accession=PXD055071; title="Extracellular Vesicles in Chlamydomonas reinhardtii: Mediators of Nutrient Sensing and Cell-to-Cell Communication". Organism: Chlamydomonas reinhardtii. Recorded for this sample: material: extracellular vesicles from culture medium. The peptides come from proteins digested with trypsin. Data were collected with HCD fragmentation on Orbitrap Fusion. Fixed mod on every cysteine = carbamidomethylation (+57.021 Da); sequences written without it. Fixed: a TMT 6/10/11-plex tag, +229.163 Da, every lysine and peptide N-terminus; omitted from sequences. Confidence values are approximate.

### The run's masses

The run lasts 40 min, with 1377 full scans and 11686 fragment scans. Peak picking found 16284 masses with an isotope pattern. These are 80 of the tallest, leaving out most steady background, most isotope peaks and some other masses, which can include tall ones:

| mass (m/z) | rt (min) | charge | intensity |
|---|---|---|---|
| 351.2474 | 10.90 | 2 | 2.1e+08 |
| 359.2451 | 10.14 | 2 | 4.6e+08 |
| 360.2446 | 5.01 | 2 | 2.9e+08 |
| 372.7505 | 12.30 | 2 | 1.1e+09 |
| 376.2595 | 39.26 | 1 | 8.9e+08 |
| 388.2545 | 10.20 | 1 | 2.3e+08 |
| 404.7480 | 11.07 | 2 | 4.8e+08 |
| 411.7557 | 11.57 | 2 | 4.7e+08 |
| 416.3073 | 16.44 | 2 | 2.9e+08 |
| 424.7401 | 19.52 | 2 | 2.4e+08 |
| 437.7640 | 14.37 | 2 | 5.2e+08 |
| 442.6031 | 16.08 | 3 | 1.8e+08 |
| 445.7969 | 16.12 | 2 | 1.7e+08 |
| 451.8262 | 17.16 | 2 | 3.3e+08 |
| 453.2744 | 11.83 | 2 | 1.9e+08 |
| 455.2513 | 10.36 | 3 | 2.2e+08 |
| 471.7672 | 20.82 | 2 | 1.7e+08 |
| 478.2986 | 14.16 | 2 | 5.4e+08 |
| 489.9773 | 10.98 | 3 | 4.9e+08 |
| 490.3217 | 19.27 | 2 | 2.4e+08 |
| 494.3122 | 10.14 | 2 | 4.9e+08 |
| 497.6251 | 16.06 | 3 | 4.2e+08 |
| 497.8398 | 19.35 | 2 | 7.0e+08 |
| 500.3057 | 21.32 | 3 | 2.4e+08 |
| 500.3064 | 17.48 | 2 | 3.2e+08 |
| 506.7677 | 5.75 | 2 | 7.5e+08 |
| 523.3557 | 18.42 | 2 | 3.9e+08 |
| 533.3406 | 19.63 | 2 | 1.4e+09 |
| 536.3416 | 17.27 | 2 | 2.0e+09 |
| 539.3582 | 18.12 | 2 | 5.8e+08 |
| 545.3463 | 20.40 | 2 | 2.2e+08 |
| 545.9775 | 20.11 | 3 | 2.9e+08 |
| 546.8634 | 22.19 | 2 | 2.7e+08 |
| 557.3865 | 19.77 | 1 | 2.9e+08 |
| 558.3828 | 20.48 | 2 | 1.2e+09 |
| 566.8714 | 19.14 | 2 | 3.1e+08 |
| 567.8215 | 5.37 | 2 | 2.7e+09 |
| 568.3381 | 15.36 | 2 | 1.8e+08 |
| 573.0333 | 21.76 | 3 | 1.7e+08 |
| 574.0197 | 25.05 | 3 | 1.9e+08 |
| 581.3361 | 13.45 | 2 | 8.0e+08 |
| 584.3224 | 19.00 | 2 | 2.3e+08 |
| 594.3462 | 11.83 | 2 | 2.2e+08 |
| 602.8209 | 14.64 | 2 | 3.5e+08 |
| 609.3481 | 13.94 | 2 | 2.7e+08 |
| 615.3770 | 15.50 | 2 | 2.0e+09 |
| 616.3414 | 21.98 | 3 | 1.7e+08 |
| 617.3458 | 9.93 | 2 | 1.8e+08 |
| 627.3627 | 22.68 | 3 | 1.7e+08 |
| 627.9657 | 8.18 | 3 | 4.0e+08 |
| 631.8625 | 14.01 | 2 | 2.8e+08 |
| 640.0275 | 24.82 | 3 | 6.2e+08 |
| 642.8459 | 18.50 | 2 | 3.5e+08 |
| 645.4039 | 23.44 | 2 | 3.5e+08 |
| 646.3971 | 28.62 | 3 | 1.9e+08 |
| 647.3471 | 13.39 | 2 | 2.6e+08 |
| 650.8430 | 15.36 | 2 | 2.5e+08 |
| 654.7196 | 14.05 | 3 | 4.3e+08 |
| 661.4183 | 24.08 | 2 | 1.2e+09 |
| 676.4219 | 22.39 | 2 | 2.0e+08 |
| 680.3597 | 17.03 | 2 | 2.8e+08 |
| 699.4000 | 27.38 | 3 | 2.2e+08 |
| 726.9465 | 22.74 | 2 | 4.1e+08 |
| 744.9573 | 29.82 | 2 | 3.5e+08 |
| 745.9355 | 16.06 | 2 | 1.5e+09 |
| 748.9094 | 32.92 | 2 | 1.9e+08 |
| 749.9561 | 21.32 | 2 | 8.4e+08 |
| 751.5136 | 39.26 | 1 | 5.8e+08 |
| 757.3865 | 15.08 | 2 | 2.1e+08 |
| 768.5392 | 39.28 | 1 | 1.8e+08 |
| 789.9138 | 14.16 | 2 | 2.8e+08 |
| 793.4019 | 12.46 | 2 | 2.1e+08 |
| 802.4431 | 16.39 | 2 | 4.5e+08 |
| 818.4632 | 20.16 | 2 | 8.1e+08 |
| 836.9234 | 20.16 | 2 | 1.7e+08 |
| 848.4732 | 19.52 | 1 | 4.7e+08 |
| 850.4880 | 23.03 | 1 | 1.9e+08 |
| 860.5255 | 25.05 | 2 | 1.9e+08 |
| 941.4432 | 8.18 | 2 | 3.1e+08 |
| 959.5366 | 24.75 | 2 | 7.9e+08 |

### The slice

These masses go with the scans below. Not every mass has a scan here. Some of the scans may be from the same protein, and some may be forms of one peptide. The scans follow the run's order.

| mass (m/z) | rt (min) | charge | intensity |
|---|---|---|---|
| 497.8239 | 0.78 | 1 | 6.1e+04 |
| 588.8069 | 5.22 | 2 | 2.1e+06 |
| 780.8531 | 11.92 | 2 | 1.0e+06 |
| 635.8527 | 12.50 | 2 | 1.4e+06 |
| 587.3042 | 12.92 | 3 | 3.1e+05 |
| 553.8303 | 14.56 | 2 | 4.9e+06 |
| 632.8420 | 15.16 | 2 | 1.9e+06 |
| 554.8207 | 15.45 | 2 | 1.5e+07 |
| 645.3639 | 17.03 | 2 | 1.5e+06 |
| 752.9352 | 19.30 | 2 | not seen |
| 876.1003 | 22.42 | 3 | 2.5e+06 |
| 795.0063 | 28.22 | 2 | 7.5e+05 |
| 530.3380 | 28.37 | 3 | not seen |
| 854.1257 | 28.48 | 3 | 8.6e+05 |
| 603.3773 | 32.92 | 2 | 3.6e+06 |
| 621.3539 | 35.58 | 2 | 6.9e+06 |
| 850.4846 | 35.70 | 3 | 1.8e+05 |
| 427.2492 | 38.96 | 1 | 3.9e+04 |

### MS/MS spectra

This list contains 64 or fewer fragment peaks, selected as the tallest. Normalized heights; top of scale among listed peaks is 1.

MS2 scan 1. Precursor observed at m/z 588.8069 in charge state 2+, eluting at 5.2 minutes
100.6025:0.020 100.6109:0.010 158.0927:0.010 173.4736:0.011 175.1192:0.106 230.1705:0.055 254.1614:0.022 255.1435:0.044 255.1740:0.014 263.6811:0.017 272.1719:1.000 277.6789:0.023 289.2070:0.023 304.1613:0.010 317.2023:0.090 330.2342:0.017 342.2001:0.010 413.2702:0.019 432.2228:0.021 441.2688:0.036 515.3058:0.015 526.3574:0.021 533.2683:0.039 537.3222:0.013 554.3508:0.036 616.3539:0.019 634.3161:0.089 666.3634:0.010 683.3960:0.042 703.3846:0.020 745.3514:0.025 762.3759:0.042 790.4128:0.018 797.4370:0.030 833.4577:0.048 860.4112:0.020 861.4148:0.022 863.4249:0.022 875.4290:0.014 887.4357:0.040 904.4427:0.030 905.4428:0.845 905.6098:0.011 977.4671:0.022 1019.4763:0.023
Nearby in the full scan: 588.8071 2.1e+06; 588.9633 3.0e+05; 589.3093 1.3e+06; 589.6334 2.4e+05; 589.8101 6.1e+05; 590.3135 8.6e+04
Top hit: SPTTSSDPR - strong
Source protein: Uncharacterized protein (CHLRE_03g197300v5, A0A2K3DYT9)
Assigned peaks:
175.1192,y(1)
272.1719,y(2)
860.4112,y(8)
317.2023,b(1)
515.3058,b(3)
616.3539,b(4)
703.3846,b(5)
790.4128,b(6)
905.4428,b(7)
158.0927,y(1)-NH3
254.1614,y(2)-H2O
255.1435,y(2)-NH3
745.3514,y(7)-H2O
887.4357,b(7)-H2O
289.2070,a(1)
230.1705,cleaved tag

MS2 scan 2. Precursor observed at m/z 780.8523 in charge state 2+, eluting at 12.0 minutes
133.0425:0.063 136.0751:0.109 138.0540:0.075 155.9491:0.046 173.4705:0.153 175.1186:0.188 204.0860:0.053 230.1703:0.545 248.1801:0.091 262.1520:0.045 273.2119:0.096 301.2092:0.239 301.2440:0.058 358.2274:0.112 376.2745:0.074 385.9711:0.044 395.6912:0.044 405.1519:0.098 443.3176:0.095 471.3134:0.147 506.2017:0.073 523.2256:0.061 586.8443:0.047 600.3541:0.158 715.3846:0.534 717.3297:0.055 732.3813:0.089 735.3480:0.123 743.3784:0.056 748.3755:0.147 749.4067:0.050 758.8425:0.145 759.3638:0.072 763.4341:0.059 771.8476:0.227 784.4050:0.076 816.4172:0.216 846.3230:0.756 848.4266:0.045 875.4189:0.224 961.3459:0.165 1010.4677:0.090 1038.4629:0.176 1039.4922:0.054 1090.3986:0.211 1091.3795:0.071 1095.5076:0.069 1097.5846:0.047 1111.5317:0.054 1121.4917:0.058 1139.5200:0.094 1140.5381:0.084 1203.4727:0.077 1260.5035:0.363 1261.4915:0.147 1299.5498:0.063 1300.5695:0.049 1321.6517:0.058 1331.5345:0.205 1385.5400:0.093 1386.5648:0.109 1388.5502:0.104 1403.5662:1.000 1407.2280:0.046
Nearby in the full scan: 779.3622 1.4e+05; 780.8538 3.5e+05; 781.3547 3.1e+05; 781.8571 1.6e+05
Top hit: AGIEDCYTCSR - very strong
Source protein: Small ribosomal subunit protein uS5 (CHLRE_01g039250v5, A0A2K3E794)
Assigned peaks:
175.1186,y(1)
262.1520,y(2)
523.2256,y(4)
846.3230,y(6)
961.3459,y(7)
1090.3986,y(8)
1203.4727,y(9)
1260.5035,y(10)
301.2092,b(1)
358.2274,b(2)
471.3134,b(3)
600.3541,b(4)
715.3846,b(5)
875.4189,b(6)
1038.4629,b(7)
1139.5200,b(8)
1299.5498,b(9)
1386.5648,b(10)
405.1519,y(3)-NH3
506.2017,y(4)-NH3
1121.4917,b(8)-H2O
273.2119,a(1)
443.3176,a(3)
1111.5317,a(8)
771.8476,precursor-H2O^2
133.0425,immonium C(cam)
136.0751,immonium Y
230.1703,cleaved tag

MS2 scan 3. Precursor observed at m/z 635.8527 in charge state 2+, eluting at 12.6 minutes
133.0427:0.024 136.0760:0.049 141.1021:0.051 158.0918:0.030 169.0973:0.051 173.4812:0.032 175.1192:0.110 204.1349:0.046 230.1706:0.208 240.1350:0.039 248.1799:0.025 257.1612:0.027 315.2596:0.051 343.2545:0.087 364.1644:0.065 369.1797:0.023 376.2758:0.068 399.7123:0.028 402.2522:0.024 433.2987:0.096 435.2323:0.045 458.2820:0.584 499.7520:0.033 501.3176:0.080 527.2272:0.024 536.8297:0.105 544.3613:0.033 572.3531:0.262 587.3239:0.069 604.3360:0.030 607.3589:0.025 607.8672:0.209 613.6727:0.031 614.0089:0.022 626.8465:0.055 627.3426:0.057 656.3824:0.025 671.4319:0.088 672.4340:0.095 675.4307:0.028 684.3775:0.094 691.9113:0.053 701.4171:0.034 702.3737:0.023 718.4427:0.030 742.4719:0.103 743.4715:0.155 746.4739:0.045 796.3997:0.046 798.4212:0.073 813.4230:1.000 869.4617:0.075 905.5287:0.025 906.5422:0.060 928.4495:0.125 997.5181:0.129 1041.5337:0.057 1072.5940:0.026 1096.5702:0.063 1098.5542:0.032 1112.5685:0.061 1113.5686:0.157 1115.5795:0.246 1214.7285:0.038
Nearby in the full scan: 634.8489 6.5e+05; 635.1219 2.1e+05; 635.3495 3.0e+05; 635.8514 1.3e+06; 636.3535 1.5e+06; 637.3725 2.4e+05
Top hit: LDPENAQVR - very strong
Source protein: RING-type domain-containing protein (CHLRE_16g649150v5, A0A2K3CSP6)
Assigned peaks:
175.1192,y(1)
587.3239,y(5)
813.4230,y(7)
928.4495,y(8)
343.2545,b(1)
458.2820,b(2)
684.3775,b(4)
798.4212,b(5)
869.4617,b(6)
997.5181,b(7)
158.0918,y(1)-NH3
257.1612,y(2)-NH3
796.3997,y(7)-NH3
315.2596,a(1)
656.3824,a(4)
626.8465,precursor-H2O^2
627.3426,precursor-NH3^2
230.1706,cleaved tag

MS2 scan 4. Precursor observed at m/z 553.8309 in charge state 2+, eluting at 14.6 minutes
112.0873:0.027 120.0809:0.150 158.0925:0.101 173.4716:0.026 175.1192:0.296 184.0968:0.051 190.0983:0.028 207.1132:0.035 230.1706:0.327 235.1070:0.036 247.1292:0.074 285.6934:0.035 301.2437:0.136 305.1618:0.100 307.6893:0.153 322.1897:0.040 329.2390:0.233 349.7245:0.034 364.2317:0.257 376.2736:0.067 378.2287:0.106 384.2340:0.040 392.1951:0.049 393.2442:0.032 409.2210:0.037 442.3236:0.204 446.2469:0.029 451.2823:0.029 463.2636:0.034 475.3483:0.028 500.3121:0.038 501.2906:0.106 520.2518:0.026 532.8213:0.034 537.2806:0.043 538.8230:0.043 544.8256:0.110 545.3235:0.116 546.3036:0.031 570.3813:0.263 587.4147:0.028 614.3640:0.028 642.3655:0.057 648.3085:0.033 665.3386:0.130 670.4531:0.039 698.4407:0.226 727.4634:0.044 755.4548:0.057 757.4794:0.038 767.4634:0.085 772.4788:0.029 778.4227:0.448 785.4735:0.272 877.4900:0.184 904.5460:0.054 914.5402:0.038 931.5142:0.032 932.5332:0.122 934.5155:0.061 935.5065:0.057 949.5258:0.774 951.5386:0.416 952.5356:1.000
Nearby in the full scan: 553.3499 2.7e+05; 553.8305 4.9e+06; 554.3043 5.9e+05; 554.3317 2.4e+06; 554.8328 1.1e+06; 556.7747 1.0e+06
Top hit: VIQQSFR - very strong
Source protein: PsbP C-terminal domain-containing protein (CHLRE_03g198950v5, A8IXU9)
Assigned peaks:
175.1192,y(1)
322.1897,y(2)
409.2210,y(3)
537.2806,y(4)
665.3386,y(5)
778.4227,y(6)
329.2390,b(1)
442.3236,b(2)
570.3813,b(3)
698.4407,b(4)
785.4735,b(5)
158.0925,y(1)-NH3
305.1618,y(2)-NH3
392.1951,y(3)-NH3
520.2518,y(4)-NH3
648.3085,y(5)-NH3
767.4634,b(5)-H2O
914.5402,b(6)-H2O
301.2437,a(1)
757.4794,a(5)
544.8256,precursor-H2O^2
207.1132,int(SF-CO)
235.1070,int(SF)
112.0873,immonium R-NH3
120.0809,immonium F
230.1706,cleaved tag
545.3235,precursor-H2O^2 M+1

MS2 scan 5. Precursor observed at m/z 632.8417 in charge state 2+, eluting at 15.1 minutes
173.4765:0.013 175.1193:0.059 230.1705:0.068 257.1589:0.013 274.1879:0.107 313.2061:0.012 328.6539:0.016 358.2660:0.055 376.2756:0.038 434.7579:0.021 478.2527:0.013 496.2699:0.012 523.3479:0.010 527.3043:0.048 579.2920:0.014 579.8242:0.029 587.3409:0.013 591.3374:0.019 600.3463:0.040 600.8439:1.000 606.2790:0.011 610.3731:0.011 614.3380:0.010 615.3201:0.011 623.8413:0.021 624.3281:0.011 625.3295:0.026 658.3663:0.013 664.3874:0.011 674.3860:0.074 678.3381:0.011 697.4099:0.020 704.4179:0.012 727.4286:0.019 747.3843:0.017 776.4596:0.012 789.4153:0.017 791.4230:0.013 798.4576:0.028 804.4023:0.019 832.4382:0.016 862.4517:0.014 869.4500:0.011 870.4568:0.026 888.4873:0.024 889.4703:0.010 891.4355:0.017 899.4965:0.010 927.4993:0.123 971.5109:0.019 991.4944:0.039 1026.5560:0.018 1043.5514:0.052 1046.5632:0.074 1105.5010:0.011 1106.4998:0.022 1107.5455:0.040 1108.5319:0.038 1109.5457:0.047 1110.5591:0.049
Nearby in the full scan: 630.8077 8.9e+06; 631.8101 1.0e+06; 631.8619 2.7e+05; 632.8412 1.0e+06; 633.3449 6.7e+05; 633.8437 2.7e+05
Top hit: M(ox)VDSLAEVR - very strong
Source protein: Uncharacterized protein (CHLRE_17g703750v5, A0A2K3CP38)
Assigned peaks:
175.1193,y(1)
274.1879,y(2)
587.3409,y(5)
674.3860,y(6)
789.4153,y(7)
888.4873,y(8)
678.3381,b(4)
791.4230,b(5)
862.4517,b(6)
991.4944,b(7)
257.1589,y(2)-NH3
870.4568,y(8)-H2O
527.3043,b(3)-CH4SO
614.3380,b(4)-CH4SO
798.4576,b(6)-CH4SO
927.4993,b(7)-CH4SO
600.8439,precursor-CH4SO^2
623.8413,precursor-H2O^2
624.3281,precursor-NH3^2
230.1705,cleaved tag

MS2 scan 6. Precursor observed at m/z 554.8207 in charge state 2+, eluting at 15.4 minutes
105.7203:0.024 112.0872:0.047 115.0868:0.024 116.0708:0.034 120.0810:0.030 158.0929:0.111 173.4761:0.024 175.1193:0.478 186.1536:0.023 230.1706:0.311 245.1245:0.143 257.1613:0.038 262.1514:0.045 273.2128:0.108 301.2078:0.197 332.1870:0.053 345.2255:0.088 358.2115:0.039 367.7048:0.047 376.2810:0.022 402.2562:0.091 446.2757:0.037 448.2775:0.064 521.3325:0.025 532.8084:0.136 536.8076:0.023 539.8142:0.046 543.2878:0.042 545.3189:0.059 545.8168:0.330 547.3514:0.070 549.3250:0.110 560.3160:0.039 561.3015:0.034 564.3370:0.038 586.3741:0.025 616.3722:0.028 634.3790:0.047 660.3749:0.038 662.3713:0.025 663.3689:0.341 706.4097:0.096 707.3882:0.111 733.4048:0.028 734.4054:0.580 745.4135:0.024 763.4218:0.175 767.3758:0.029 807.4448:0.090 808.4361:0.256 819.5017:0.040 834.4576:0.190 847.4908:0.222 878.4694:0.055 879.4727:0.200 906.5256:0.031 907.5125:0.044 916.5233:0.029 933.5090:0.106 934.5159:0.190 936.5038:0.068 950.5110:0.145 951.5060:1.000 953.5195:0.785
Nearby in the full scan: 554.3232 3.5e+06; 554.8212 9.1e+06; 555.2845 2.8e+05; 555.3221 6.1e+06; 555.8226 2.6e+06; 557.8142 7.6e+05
Top hit: ATFNALSR - very strong
Source protein: Small ribosomal subunit protein uS5 (CHLRE_01g039250v5, A0A2K3E794)
Assigned peaks:
175.1193,y(1)
262.1514,y(2)
446.2757,y(4)
560.3160,y(5)
707.3882,y(6)
808.4361,y(7)
301.2078,b(1)
402.2562,b(2)
549.3250,b(3)
663.3689,b(4)
734.4054,b(5)
847.4908,b(6)
934.5159,b(7)
158.0929,y(1)-NH3
245.1245,y(2)-NH3
358.2115,y(3)-NH3
543.2878,y(5)-NH3
273.2128,a(1)
521.3325,a(3)
706.4097,a(5)
906.5256,a(7)
545.8168,precursor-H2O^2
112.0872,immonium R-NH3
120.0810,immonium F
230.1706,cleaved tag

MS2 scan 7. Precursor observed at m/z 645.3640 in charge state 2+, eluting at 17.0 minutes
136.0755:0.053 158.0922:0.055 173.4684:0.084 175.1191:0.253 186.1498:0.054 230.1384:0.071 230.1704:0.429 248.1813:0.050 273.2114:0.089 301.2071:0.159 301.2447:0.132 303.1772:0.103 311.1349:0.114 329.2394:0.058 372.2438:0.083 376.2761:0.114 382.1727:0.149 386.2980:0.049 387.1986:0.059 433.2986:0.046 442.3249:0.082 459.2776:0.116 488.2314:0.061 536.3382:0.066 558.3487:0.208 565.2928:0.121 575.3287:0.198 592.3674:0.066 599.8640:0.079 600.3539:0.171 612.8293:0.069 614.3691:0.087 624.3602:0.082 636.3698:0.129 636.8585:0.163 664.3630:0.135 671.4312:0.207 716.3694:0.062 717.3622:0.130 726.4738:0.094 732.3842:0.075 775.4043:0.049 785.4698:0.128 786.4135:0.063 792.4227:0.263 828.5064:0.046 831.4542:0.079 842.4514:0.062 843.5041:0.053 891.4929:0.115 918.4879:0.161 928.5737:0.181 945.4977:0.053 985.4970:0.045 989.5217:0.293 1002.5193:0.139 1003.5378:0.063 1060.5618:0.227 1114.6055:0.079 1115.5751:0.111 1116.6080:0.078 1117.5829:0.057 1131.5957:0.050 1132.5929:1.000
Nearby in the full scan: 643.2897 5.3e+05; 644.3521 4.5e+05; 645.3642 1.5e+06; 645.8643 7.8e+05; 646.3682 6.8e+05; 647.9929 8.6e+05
Top hit: AASVLNCGLR - very strong
Source protein: Ribosomal protein L19 (CHLRE_02g075700v5, A8IA18)
Assigned peaks:
175.1191,y(1)
732.3842,y(6)
831.4542,y(7)
918.4879,y(8)
989.5217,y(9)
301.2071,b(1)
372.2438,b(2)
459.2776,b(3)
558.3487,b(4)
671.4312,b(5)
785.4698,b(6)
945.4977,b(7)
1002.5193,b(8)
158.0922,y(1)-NH3
488.2314,y(4)-NH3
985.4970,b(8)-NH3
273.2114,a(1)
636.3698,precursor-H2O^2
636.8585,precursor-NH3^2
230.1704,cleaved tag

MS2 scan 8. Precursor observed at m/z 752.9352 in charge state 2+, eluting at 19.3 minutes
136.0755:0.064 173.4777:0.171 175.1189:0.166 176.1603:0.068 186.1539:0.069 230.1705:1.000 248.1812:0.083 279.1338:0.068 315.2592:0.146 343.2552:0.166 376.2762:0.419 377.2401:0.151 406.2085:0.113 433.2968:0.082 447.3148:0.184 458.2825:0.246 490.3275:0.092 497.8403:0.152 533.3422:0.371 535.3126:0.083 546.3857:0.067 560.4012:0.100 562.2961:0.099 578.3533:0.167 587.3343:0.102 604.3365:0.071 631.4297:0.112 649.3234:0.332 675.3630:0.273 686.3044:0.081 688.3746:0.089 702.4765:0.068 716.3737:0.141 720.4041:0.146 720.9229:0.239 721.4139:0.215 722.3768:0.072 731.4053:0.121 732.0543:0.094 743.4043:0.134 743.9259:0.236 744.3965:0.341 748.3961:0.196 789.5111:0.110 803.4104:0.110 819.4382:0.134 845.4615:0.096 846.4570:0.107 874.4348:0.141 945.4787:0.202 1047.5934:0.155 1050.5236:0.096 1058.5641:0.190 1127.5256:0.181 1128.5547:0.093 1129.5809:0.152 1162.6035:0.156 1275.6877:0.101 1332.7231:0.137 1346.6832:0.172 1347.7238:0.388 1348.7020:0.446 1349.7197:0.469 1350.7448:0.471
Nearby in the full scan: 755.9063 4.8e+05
Top hit: LDEESAALAK - very strong
Source protein: Dynein regulatory complex subunit 7 (DRC7, A8JAM0)
Assigned peaks:
376.2762,y(1)
447.3148,y(2)
560.4012,y(3)
631.4297,y(4)
702.4765,y(5)
789.5111,y(6)
1047.5934,y(8)
1162.6035,y(9)
343.2552,b(1)
458.2825,b(2)
587.3343,b(3)
716.3737,b(4)
803.4104,b(5)
874.4348,b(6)
945.4787,b(7)
1058.5641,b(8)
1129.5809,b(9)
315.2592,a(1)
688.3746,a(4)
743.9259,precursor-H2O^2
230.1705,cleaved tag

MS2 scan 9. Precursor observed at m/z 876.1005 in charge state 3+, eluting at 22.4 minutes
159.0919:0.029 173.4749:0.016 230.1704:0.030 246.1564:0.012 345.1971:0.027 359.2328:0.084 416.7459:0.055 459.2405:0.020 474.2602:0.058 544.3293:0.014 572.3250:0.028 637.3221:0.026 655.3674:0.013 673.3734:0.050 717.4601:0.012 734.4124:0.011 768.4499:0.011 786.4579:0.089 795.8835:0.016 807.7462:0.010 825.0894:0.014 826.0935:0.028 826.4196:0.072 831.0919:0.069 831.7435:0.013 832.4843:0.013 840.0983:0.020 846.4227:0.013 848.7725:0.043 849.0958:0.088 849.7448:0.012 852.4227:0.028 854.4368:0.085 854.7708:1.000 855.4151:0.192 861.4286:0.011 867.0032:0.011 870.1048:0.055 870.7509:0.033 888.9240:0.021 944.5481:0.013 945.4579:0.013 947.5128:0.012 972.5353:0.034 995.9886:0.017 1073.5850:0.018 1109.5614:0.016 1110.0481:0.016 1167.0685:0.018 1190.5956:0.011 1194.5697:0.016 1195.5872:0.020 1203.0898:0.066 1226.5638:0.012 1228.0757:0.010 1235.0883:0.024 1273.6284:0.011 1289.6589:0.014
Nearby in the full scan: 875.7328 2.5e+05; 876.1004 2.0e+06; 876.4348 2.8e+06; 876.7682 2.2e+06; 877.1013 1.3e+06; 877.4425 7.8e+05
Top hit: DNLTLWTSEM(ox)QDDDKNRA - very strong
Source protein: 14-3-3-like protein (erb14, Q7X7A7)
Assigned peaks:
246.1564,y(2)
717.4601,y(4)
359.2328,y(4)^2
832.4843,y(5)
416.7459,y(5)^2
947.5128,y(6)
474.2602,y(6)^2
1190.5956,y(8)
345.1971,b(1)
459.2405,b(2)
572.3250,b(3)
673.3734,b(4)
786.4579,b(5)
972.5353,b(6)
1073.5850,b(7)
1289.6589,b(9)
1273.6284,y(9)-CH4SO
655.3674,b(4)-H2O
768.4499,b(5)-H2O
544.3293,a(3)
944.5481,a(6)
854.7708,precursor-CH4SO^3
870.1048,precursor-H2O^3
159.0919,immonium W
230.1704,cleaved tag

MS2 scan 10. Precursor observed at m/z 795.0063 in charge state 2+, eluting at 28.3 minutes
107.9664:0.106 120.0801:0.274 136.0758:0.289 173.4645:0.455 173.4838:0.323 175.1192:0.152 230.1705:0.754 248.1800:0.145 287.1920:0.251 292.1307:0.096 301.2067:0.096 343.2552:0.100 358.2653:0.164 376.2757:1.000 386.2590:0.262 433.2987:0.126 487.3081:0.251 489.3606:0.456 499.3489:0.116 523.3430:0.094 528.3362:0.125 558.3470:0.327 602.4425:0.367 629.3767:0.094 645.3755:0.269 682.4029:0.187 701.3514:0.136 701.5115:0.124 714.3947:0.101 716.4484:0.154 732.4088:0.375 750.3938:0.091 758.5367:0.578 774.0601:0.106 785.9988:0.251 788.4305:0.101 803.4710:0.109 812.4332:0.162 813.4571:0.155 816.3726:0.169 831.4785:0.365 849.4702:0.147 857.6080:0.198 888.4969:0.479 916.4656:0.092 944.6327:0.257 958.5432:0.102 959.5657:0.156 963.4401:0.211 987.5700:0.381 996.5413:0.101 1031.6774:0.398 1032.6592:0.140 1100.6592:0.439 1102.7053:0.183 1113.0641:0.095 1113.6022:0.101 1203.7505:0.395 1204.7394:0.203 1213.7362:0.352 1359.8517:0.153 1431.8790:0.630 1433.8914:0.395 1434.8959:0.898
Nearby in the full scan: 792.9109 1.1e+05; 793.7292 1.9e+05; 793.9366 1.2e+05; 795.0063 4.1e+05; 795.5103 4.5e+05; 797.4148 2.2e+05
Top hit: GVTASSVGVLLK - very strong
Source protein: CTP synthase (CHLRE_09g406050v5, A0A2K3DF88)
Assigned peaks:
376.2757,y(1)
489.3606,y(2)
602.4425,y(3)
701.5115,y(4)
758.5367,y(5)
857.6080,y(6)
944.6327,y(7)
1031.6774,y(8)
1102.7053,y(9)
1203.7505,y(10)
287.1920,b(1)
386.2590,b(2)
487.3081,b(3)
558.3470,b(4)
645.3755,b(5)
732.4088,b(6)
831.4785,b(7)
888.4969,b(8)
987.5700,b(9)
1100.6592,b(10)
1213.7362,b(11)
714.3947,b(6)-H2O
813.4571,b(7)-H2O
358.2653,a(2)
785.9988,precursor-H2O^2
230.1705,cleaved tag

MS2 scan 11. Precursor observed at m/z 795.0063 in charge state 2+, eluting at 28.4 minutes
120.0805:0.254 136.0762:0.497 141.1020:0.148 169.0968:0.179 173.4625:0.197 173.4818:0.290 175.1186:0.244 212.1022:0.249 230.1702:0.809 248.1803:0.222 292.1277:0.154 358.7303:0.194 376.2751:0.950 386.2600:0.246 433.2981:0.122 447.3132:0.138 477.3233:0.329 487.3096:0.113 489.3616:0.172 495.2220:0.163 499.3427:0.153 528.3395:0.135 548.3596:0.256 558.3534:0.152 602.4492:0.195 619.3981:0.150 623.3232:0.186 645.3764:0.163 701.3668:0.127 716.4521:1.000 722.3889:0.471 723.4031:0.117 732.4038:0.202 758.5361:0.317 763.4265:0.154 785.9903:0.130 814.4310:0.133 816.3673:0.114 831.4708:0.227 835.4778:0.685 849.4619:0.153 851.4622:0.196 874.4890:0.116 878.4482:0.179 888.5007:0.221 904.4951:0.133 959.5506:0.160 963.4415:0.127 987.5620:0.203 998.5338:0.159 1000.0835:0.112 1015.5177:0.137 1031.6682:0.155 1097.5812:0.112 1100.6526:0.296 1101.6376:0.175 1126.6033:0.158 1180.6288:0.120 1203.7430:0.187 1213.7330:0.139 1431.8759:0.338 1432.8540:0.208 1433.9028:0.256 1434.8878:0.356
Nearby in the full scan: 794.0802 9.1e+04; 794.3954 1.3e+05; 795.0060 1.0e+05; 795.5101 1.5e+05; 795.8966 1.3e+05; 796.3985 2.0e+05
The same precursor as scan 10 and at about the same time. Recurring here: scan 10's b(10), b(11), y(1), y(2), y(3), y(5), y(8) and y(10).
Top hit: GVTASSVGVLLK - very strong
Source protein: CTP synthase (CHLRE_09g406050v5, A0A2K3DF88)
Assigned peaks:
376.2751,y(1)
489.3616,y(2)
602.4492,y(3)
758.5361,y(5)
1031.6682,y(8)
1203.7430,y(10)
386.2600,b(2)
487.3096,b(3)
558.3534,b(4)
645.3764,b(5)
732.4038,b(6)
831.4708,b(7)
888.5007,b(8)
987.5620,b(9)
1100.6526,b(10)
1213.7330,b(11)
785.9903,precursor-H2O^2
230.1702,cleaved tag

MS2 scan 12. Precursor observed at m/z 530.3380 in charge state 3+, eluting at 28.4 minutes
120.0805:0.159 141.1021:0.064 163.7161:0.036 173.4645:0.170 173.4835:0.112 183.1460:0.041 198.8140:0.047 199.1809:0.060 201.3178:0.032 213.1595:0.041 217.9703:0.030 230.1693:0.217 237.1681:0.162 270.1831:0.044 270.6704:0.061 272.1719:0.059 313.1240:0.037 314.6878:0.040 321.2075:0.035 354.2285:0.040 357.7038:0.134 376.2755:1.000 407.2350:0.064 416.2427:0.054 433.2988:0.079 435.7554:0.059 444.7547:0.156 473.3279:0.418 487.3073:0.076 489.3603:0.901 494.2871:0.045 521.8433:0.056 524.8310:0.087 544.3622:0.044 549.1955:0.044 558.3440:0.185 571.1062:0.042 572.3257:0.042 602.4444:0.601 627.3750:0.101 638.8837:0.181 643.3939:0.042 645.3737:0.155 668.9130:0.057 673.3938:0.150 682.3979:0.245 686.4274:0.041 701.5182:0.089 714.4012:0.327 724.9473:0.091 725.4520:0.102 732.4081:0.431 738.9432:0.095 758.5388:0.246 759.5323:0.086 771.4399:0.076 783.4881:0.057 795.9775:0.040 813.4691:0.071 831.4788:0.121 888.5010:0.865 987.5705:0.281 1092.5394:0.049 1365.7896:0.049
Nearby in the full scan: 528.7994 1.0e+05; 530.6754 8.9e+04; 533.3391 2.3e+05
The same neutral mass as scan 10, in a different charge state and at about the same time. The peaks in common include that scan's b(7), b(8), b(9), y(1), y(2), y(3), y(4) and y(5).
Top hit: GVTASSVGVLLK - very strong
Source protein: CTP synthase (CHLRE_09g406050v5, A0A2K3DF88)
Assigned peaks:
376.2755,y(1)
489.3603,y(2)
602.4444,y(3)
701.5182,y(4)
758.5388,y(5)
487.3073,b(3)
558.3440,b(4)
645.3737,b(5)
732.4081,b(6)
831.4788,b(7)
888.5010,b(8)
987.5705,b(9)
643.3939,y(11)-NH3^2
627.3750,b(5)-H2O
714.4012,b(6)-H2O
813.4691,b(7)-H2O
213.1595,int(VL)
270.1831,int(GVL)
230.1693,cleaved tag

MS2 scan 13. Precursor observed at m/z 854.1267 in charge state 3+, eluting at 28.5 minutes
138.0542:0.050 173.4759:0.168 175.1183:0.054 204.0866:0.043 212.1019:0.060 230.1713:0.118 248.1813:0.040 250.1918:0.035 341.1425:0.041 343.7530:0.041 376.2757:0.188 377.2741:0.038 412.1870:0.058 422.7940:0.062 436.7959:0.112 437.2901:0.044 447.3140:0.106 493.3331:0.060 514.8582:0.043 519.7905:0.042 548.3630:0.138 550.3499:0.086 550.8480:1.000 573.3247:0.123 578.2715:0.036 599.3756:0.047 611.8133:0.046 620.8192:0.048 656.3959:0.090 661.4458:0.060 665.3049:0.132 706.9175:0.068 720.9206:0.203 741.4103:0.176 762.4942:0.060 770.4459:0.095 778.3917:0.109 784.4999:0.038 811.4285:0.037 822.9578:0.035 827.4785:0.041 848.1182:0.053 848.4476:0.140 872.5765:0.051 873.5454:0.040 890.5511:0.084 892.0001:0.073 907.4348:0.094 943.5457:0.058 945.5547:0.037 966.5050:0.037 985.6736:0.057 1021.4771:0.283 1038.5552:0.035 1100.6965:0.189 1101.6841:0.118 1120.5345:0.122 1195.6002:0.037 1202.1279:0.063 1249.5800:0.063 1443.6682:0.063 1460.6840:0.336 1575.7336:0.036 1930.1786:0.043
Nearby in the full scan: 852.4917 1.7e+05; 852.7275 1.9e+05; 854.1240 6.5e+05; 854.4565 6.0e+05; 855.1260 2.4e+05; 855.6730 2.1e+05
Top hit: KVWLDPNEVNEISMANSR - very strong
Source protein: Ribosomal protein L19 (CHLRE_02g075700v5, A8IA18)
Assigned peaks:
175.1183,y(1)
578.2715,y(5)
665.3049,y(6)
778.3917,y(7)
907.4348,y(8)
1021.4771,y(9)
1120.5345,y(10)
1249.5800,y(11)
1460.6840,y(13)
1575.7336,y(14)
343.7530,b(2)^2
872.5765,b(3)
436.7959,b(3)^2
985.6736,b(4)
493.3331,b(4)^2
1100.6965,b(5)
550.8480,b(5)^2
599.3756,b(6)^2
656.3959,b(7)^2
720.9206,b(8)^2
770.4459,b(9)^2
827.4785,b(10)^2
892.0001,b(11)^2
1443.6682,y(13)-NH3
848.1182,precursor-H2O^3
848.4476,precursor-NH3^3
212.1019,int(PN)
230.1713,cleaved tag

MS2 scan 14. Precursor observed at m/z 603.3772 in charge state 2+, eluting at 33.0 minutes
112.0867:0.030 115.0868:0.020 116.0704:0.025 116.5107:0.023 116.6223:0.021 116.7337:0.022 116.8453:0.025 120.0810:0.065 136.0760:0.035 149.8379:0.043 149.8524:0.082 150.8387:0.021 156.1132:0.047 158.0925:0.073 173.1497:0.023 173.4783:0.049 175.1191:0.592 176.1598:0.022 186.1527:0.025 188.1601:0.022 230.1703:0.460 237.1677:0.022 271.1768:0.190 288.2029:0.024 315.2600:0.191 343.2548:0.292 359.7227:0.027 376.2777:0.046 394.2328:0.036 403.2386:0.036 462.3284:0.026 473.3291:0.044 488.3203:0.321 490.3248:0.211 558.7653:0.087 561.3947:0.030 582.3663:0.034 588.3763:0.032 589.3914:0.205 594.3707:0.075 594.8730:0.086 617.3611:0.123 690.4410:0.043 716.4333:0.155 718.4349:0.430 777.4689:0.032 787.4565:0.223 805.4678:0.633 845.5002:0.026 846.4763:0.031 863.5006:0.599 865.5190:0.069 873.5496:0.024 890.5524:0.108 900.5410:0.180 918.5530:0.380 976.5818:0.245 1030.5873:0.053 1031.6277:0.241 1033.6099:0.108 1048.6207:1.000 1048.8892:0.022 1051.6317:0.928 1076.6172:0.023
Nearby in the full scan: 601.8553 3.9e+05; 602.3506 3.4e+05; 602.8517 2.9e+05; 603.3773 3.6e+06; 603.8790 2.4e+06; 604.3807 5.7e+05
Top hit: LFVESILR - very strong
Source protein: V-type proton ATPase subunit C (CHLRE_06g250250v5, A8HYU2)
Assigned peaks:
175.1191,y(1)
288.2029,y(2)
488.3203,y(4)
617.3611,y(5)
716.4333,y(6)
863.5006,y(7)
343.2548,b(1)
490.3248,b(2)
589.3914,b(3)
718.4349,b(4)
805.4678,b(5)
918.5530,b(6)
1031.6277,b(7)
158.0925,y(1)-NH3
271.1768,y(2)-NH3
846.4763,y(7)-NH3
787.4565,b(5)-H2O
900.5410,b(6)-H2O
315.2600,a(1)
462.3284,a(2)
561.3947,a(3)
690.4410,a(4)
777.4689,a(5)
890.5524,a(6)
594.3707,precursor-H2O^2
112.0867,immonium R-NH3
120.0810,immonium F
230.1703,cleaved tag
594.8730,precursor-H2O^2 M+1

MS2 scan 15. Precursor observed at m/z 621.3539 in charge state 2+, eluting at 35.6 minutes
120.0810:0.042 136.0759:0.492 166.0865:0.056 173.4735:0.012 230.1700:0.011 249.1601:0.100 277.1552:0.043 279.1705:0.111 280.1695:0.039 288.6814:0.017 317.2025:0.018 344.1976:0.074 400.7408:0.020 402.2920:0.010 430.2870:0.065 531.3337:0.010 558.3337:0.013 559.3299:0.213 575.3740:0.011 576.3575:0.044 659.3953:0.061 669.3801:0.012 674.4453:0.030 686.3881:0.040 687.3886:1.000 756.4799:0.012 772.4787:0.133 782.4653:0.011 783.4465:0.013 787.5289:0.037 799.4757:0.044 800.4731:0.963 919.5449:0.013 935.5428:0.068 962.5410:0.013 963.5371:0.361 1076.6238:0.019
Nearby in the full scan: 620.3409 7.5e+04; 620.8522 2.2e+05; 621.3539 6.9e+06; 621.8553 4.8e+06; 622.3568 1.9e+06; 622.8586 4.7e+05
Top hit: SLEQIYLF - very strong
Source protein: Small ribosomal subunit protein uS5 (CHLRE_01g039250v5, A0A2K3E794)
Assigned peaks:
166.0865,y(1)
279.1705,y(2)
317.2025,b(1)
430.2870,b(2)
559.3299,b(3)
687.3886,b(4)
800.4731,b(5)
963.5371,b(6)
1076.6238,b(7)
669.3801,b(4)-H2O
782.4653,b(5)-H2O
783.4465,b(5)-NH3
402.2920,a(2)
531.3337,a(3)
659.3953,a(4)
772.4787,a(5)
935.5428,a(6)
249.1601,int(IY-CO)
277.1552,int(IY)
120.0810,immonium F
136.0759,immonium Y
230.1700,cleaved tag

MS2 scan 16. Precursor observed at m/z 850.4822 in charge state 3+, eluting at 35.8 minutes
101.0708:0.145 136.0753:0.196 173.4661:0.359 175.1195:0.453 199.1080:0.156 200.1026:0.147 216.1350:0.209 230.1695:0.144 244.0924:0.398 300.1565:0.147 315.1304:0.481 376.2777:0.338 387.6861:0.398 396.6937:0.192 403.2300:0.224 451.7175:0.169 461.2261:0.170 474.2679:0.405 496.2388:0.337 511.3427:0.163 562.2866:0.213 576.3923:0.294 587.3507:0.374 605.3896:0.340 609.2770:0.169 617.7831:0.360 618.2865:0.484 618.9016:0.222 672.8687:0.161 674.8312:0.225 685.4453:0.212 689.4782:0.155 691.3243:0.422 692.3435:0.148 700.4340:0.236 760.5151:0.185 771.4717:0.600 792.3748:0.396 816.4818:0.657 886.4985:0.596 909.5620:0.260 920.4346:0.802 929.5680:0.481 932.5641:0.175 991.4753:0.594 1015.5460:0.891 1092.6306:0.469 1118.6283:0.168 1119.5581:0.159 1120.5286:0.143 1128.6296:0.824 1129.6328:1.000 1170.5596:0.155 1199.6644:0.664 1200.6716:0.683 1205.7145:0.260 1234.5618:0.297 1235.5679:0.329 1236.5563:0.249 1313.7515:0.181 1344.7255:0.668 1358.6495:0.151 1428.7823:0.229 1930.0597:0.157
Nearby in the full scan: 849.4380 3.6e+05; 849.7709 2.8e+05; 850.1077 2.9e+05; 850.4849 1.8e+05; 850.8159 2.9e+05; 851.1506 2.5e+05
Top hit: VYLPNIYIPEGEGDALSLK - very strong
Source protein: DNA-directed RNA polymerase subunit alpha (rpoA, Q8HUH2)
Assigned peaks:
376.2777,y(1)
576.3923,y(3)
689.4782,y(4)
760.5151,y(5)
932.5641,y(7)
1118.6283,y(9)
1344.7255,y(11)
672.8687,y(11)^2
605.3896,b(3)
816.4818,b(5)
929.5680,b(6)
1092.6306,b(7)
1205.7145,b(8)
244.0924,int(GEG)
300.1565,int(DAL)
136.0753,immonium Y
230.1695,cleaved tag
Apparently also in the isolation window: QGM(ox)ETQAQDLALEDAILALDR, charge 3, m/z 849.44; its peaks: y(1) 175.1195, y(3) 403.2300, y(4) 474.2679, b(3) 562.2866, y(5) 587.3507, y(6) 700.4340, y(7) 771.4717, b(5) 792.3748, y(8) 886.4985, b(6) 920.4346, b(7) 991.4753, y(9) 1015.5460, y(10) 1128.6296, y(11) 1199.6644, b(9) 1234.5618

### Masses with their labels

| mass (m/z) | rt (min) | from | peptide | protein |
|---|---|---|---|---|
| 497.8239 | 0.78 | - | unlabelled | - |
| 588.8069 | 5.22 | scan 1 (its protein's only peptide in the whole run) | SPTTSSDPR | Uncharacterized protein (A0A2K3DYT9) (rests on one peptide) |
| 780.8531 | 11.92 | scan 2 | AGIEDCYTCSR | Small ribosomal subunit protein uS5 (A0A2K3E794) |
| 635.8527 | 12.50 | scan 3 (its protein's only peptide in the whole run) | LDPENAQVR | RING-type domain-containing protein (A0A2K3CSP6) (rests on one peptide) |
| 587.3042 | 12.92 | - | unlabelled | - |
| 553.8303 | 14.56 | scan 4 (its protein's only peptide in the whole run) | VIQQSFR | PsbP C-terminal domain-containing protein (A8IXU9) (rests on one peptide) |
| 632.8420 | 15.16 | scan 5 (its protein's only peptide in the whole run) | M(ox)VDSLAEVR | Uncharacterized protein (A0A2K3CP38) (rests on one peptide) |
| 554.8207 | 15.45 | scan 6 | ATFNALSR | Small ribosomal subunit protein uS5 (A0A2K3E794) |
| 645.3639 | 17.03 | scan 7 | AASVLNCGLR | Ribosomal protein L19 (A8IA18) |
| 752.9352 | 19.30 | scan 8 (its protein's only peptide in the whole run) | LDEESAALAK | DRC7 (rests on one peptide) |
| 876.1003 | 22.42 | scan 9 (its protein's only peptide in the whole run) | DNLTLWTSEM(ox)QDDDKNRA | erb14 (rests on one peptide) |
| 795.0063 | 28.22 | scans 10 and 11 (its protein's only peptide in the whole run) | GVTASSVGVLLK | CTP synthase (A0A2K3DF88) (rests on one peptide) |
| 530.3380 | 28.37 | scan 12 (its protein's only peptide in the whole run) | GVTASSVGVLLK | CTP synthase (A0A2K3DF88) (rests on one peptide) |
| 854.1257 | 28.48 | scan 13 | KVWLDPNEVNEISMANSR | Ribosomal protein L19 (A8IA18) |
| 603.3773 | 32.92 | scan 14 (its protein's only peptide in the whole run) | LFVESILR | V-type proton ATPase subunit C (A8HYU2) (rests on one peptide) |
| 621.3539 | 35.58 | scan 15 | SLEQIYLF | Small ribosomal subunit protein uS5 (A0A2K3E794) |
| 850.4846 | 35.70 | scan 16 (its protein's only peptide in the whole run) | VYLPNIYIPEGEGDALSLK | rpoA (rests on one peptide) |
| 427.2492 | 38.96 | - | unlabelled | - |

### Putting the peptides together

- Scans 2, 6 and 15: 3 peptides of Small ribosomal subunit protein uS5 (CHLRE_01g039250v5, A0A2K3E794). These scans cover residues 75-82, 215-225 and 237-244 of its 286 residues.
- Scans 7 and 13: 2 peptides of Ribosomal protein L19 (CHLRE_02g075700v5, A8IA18). These scans cover residues 11-38 of its 200 residues.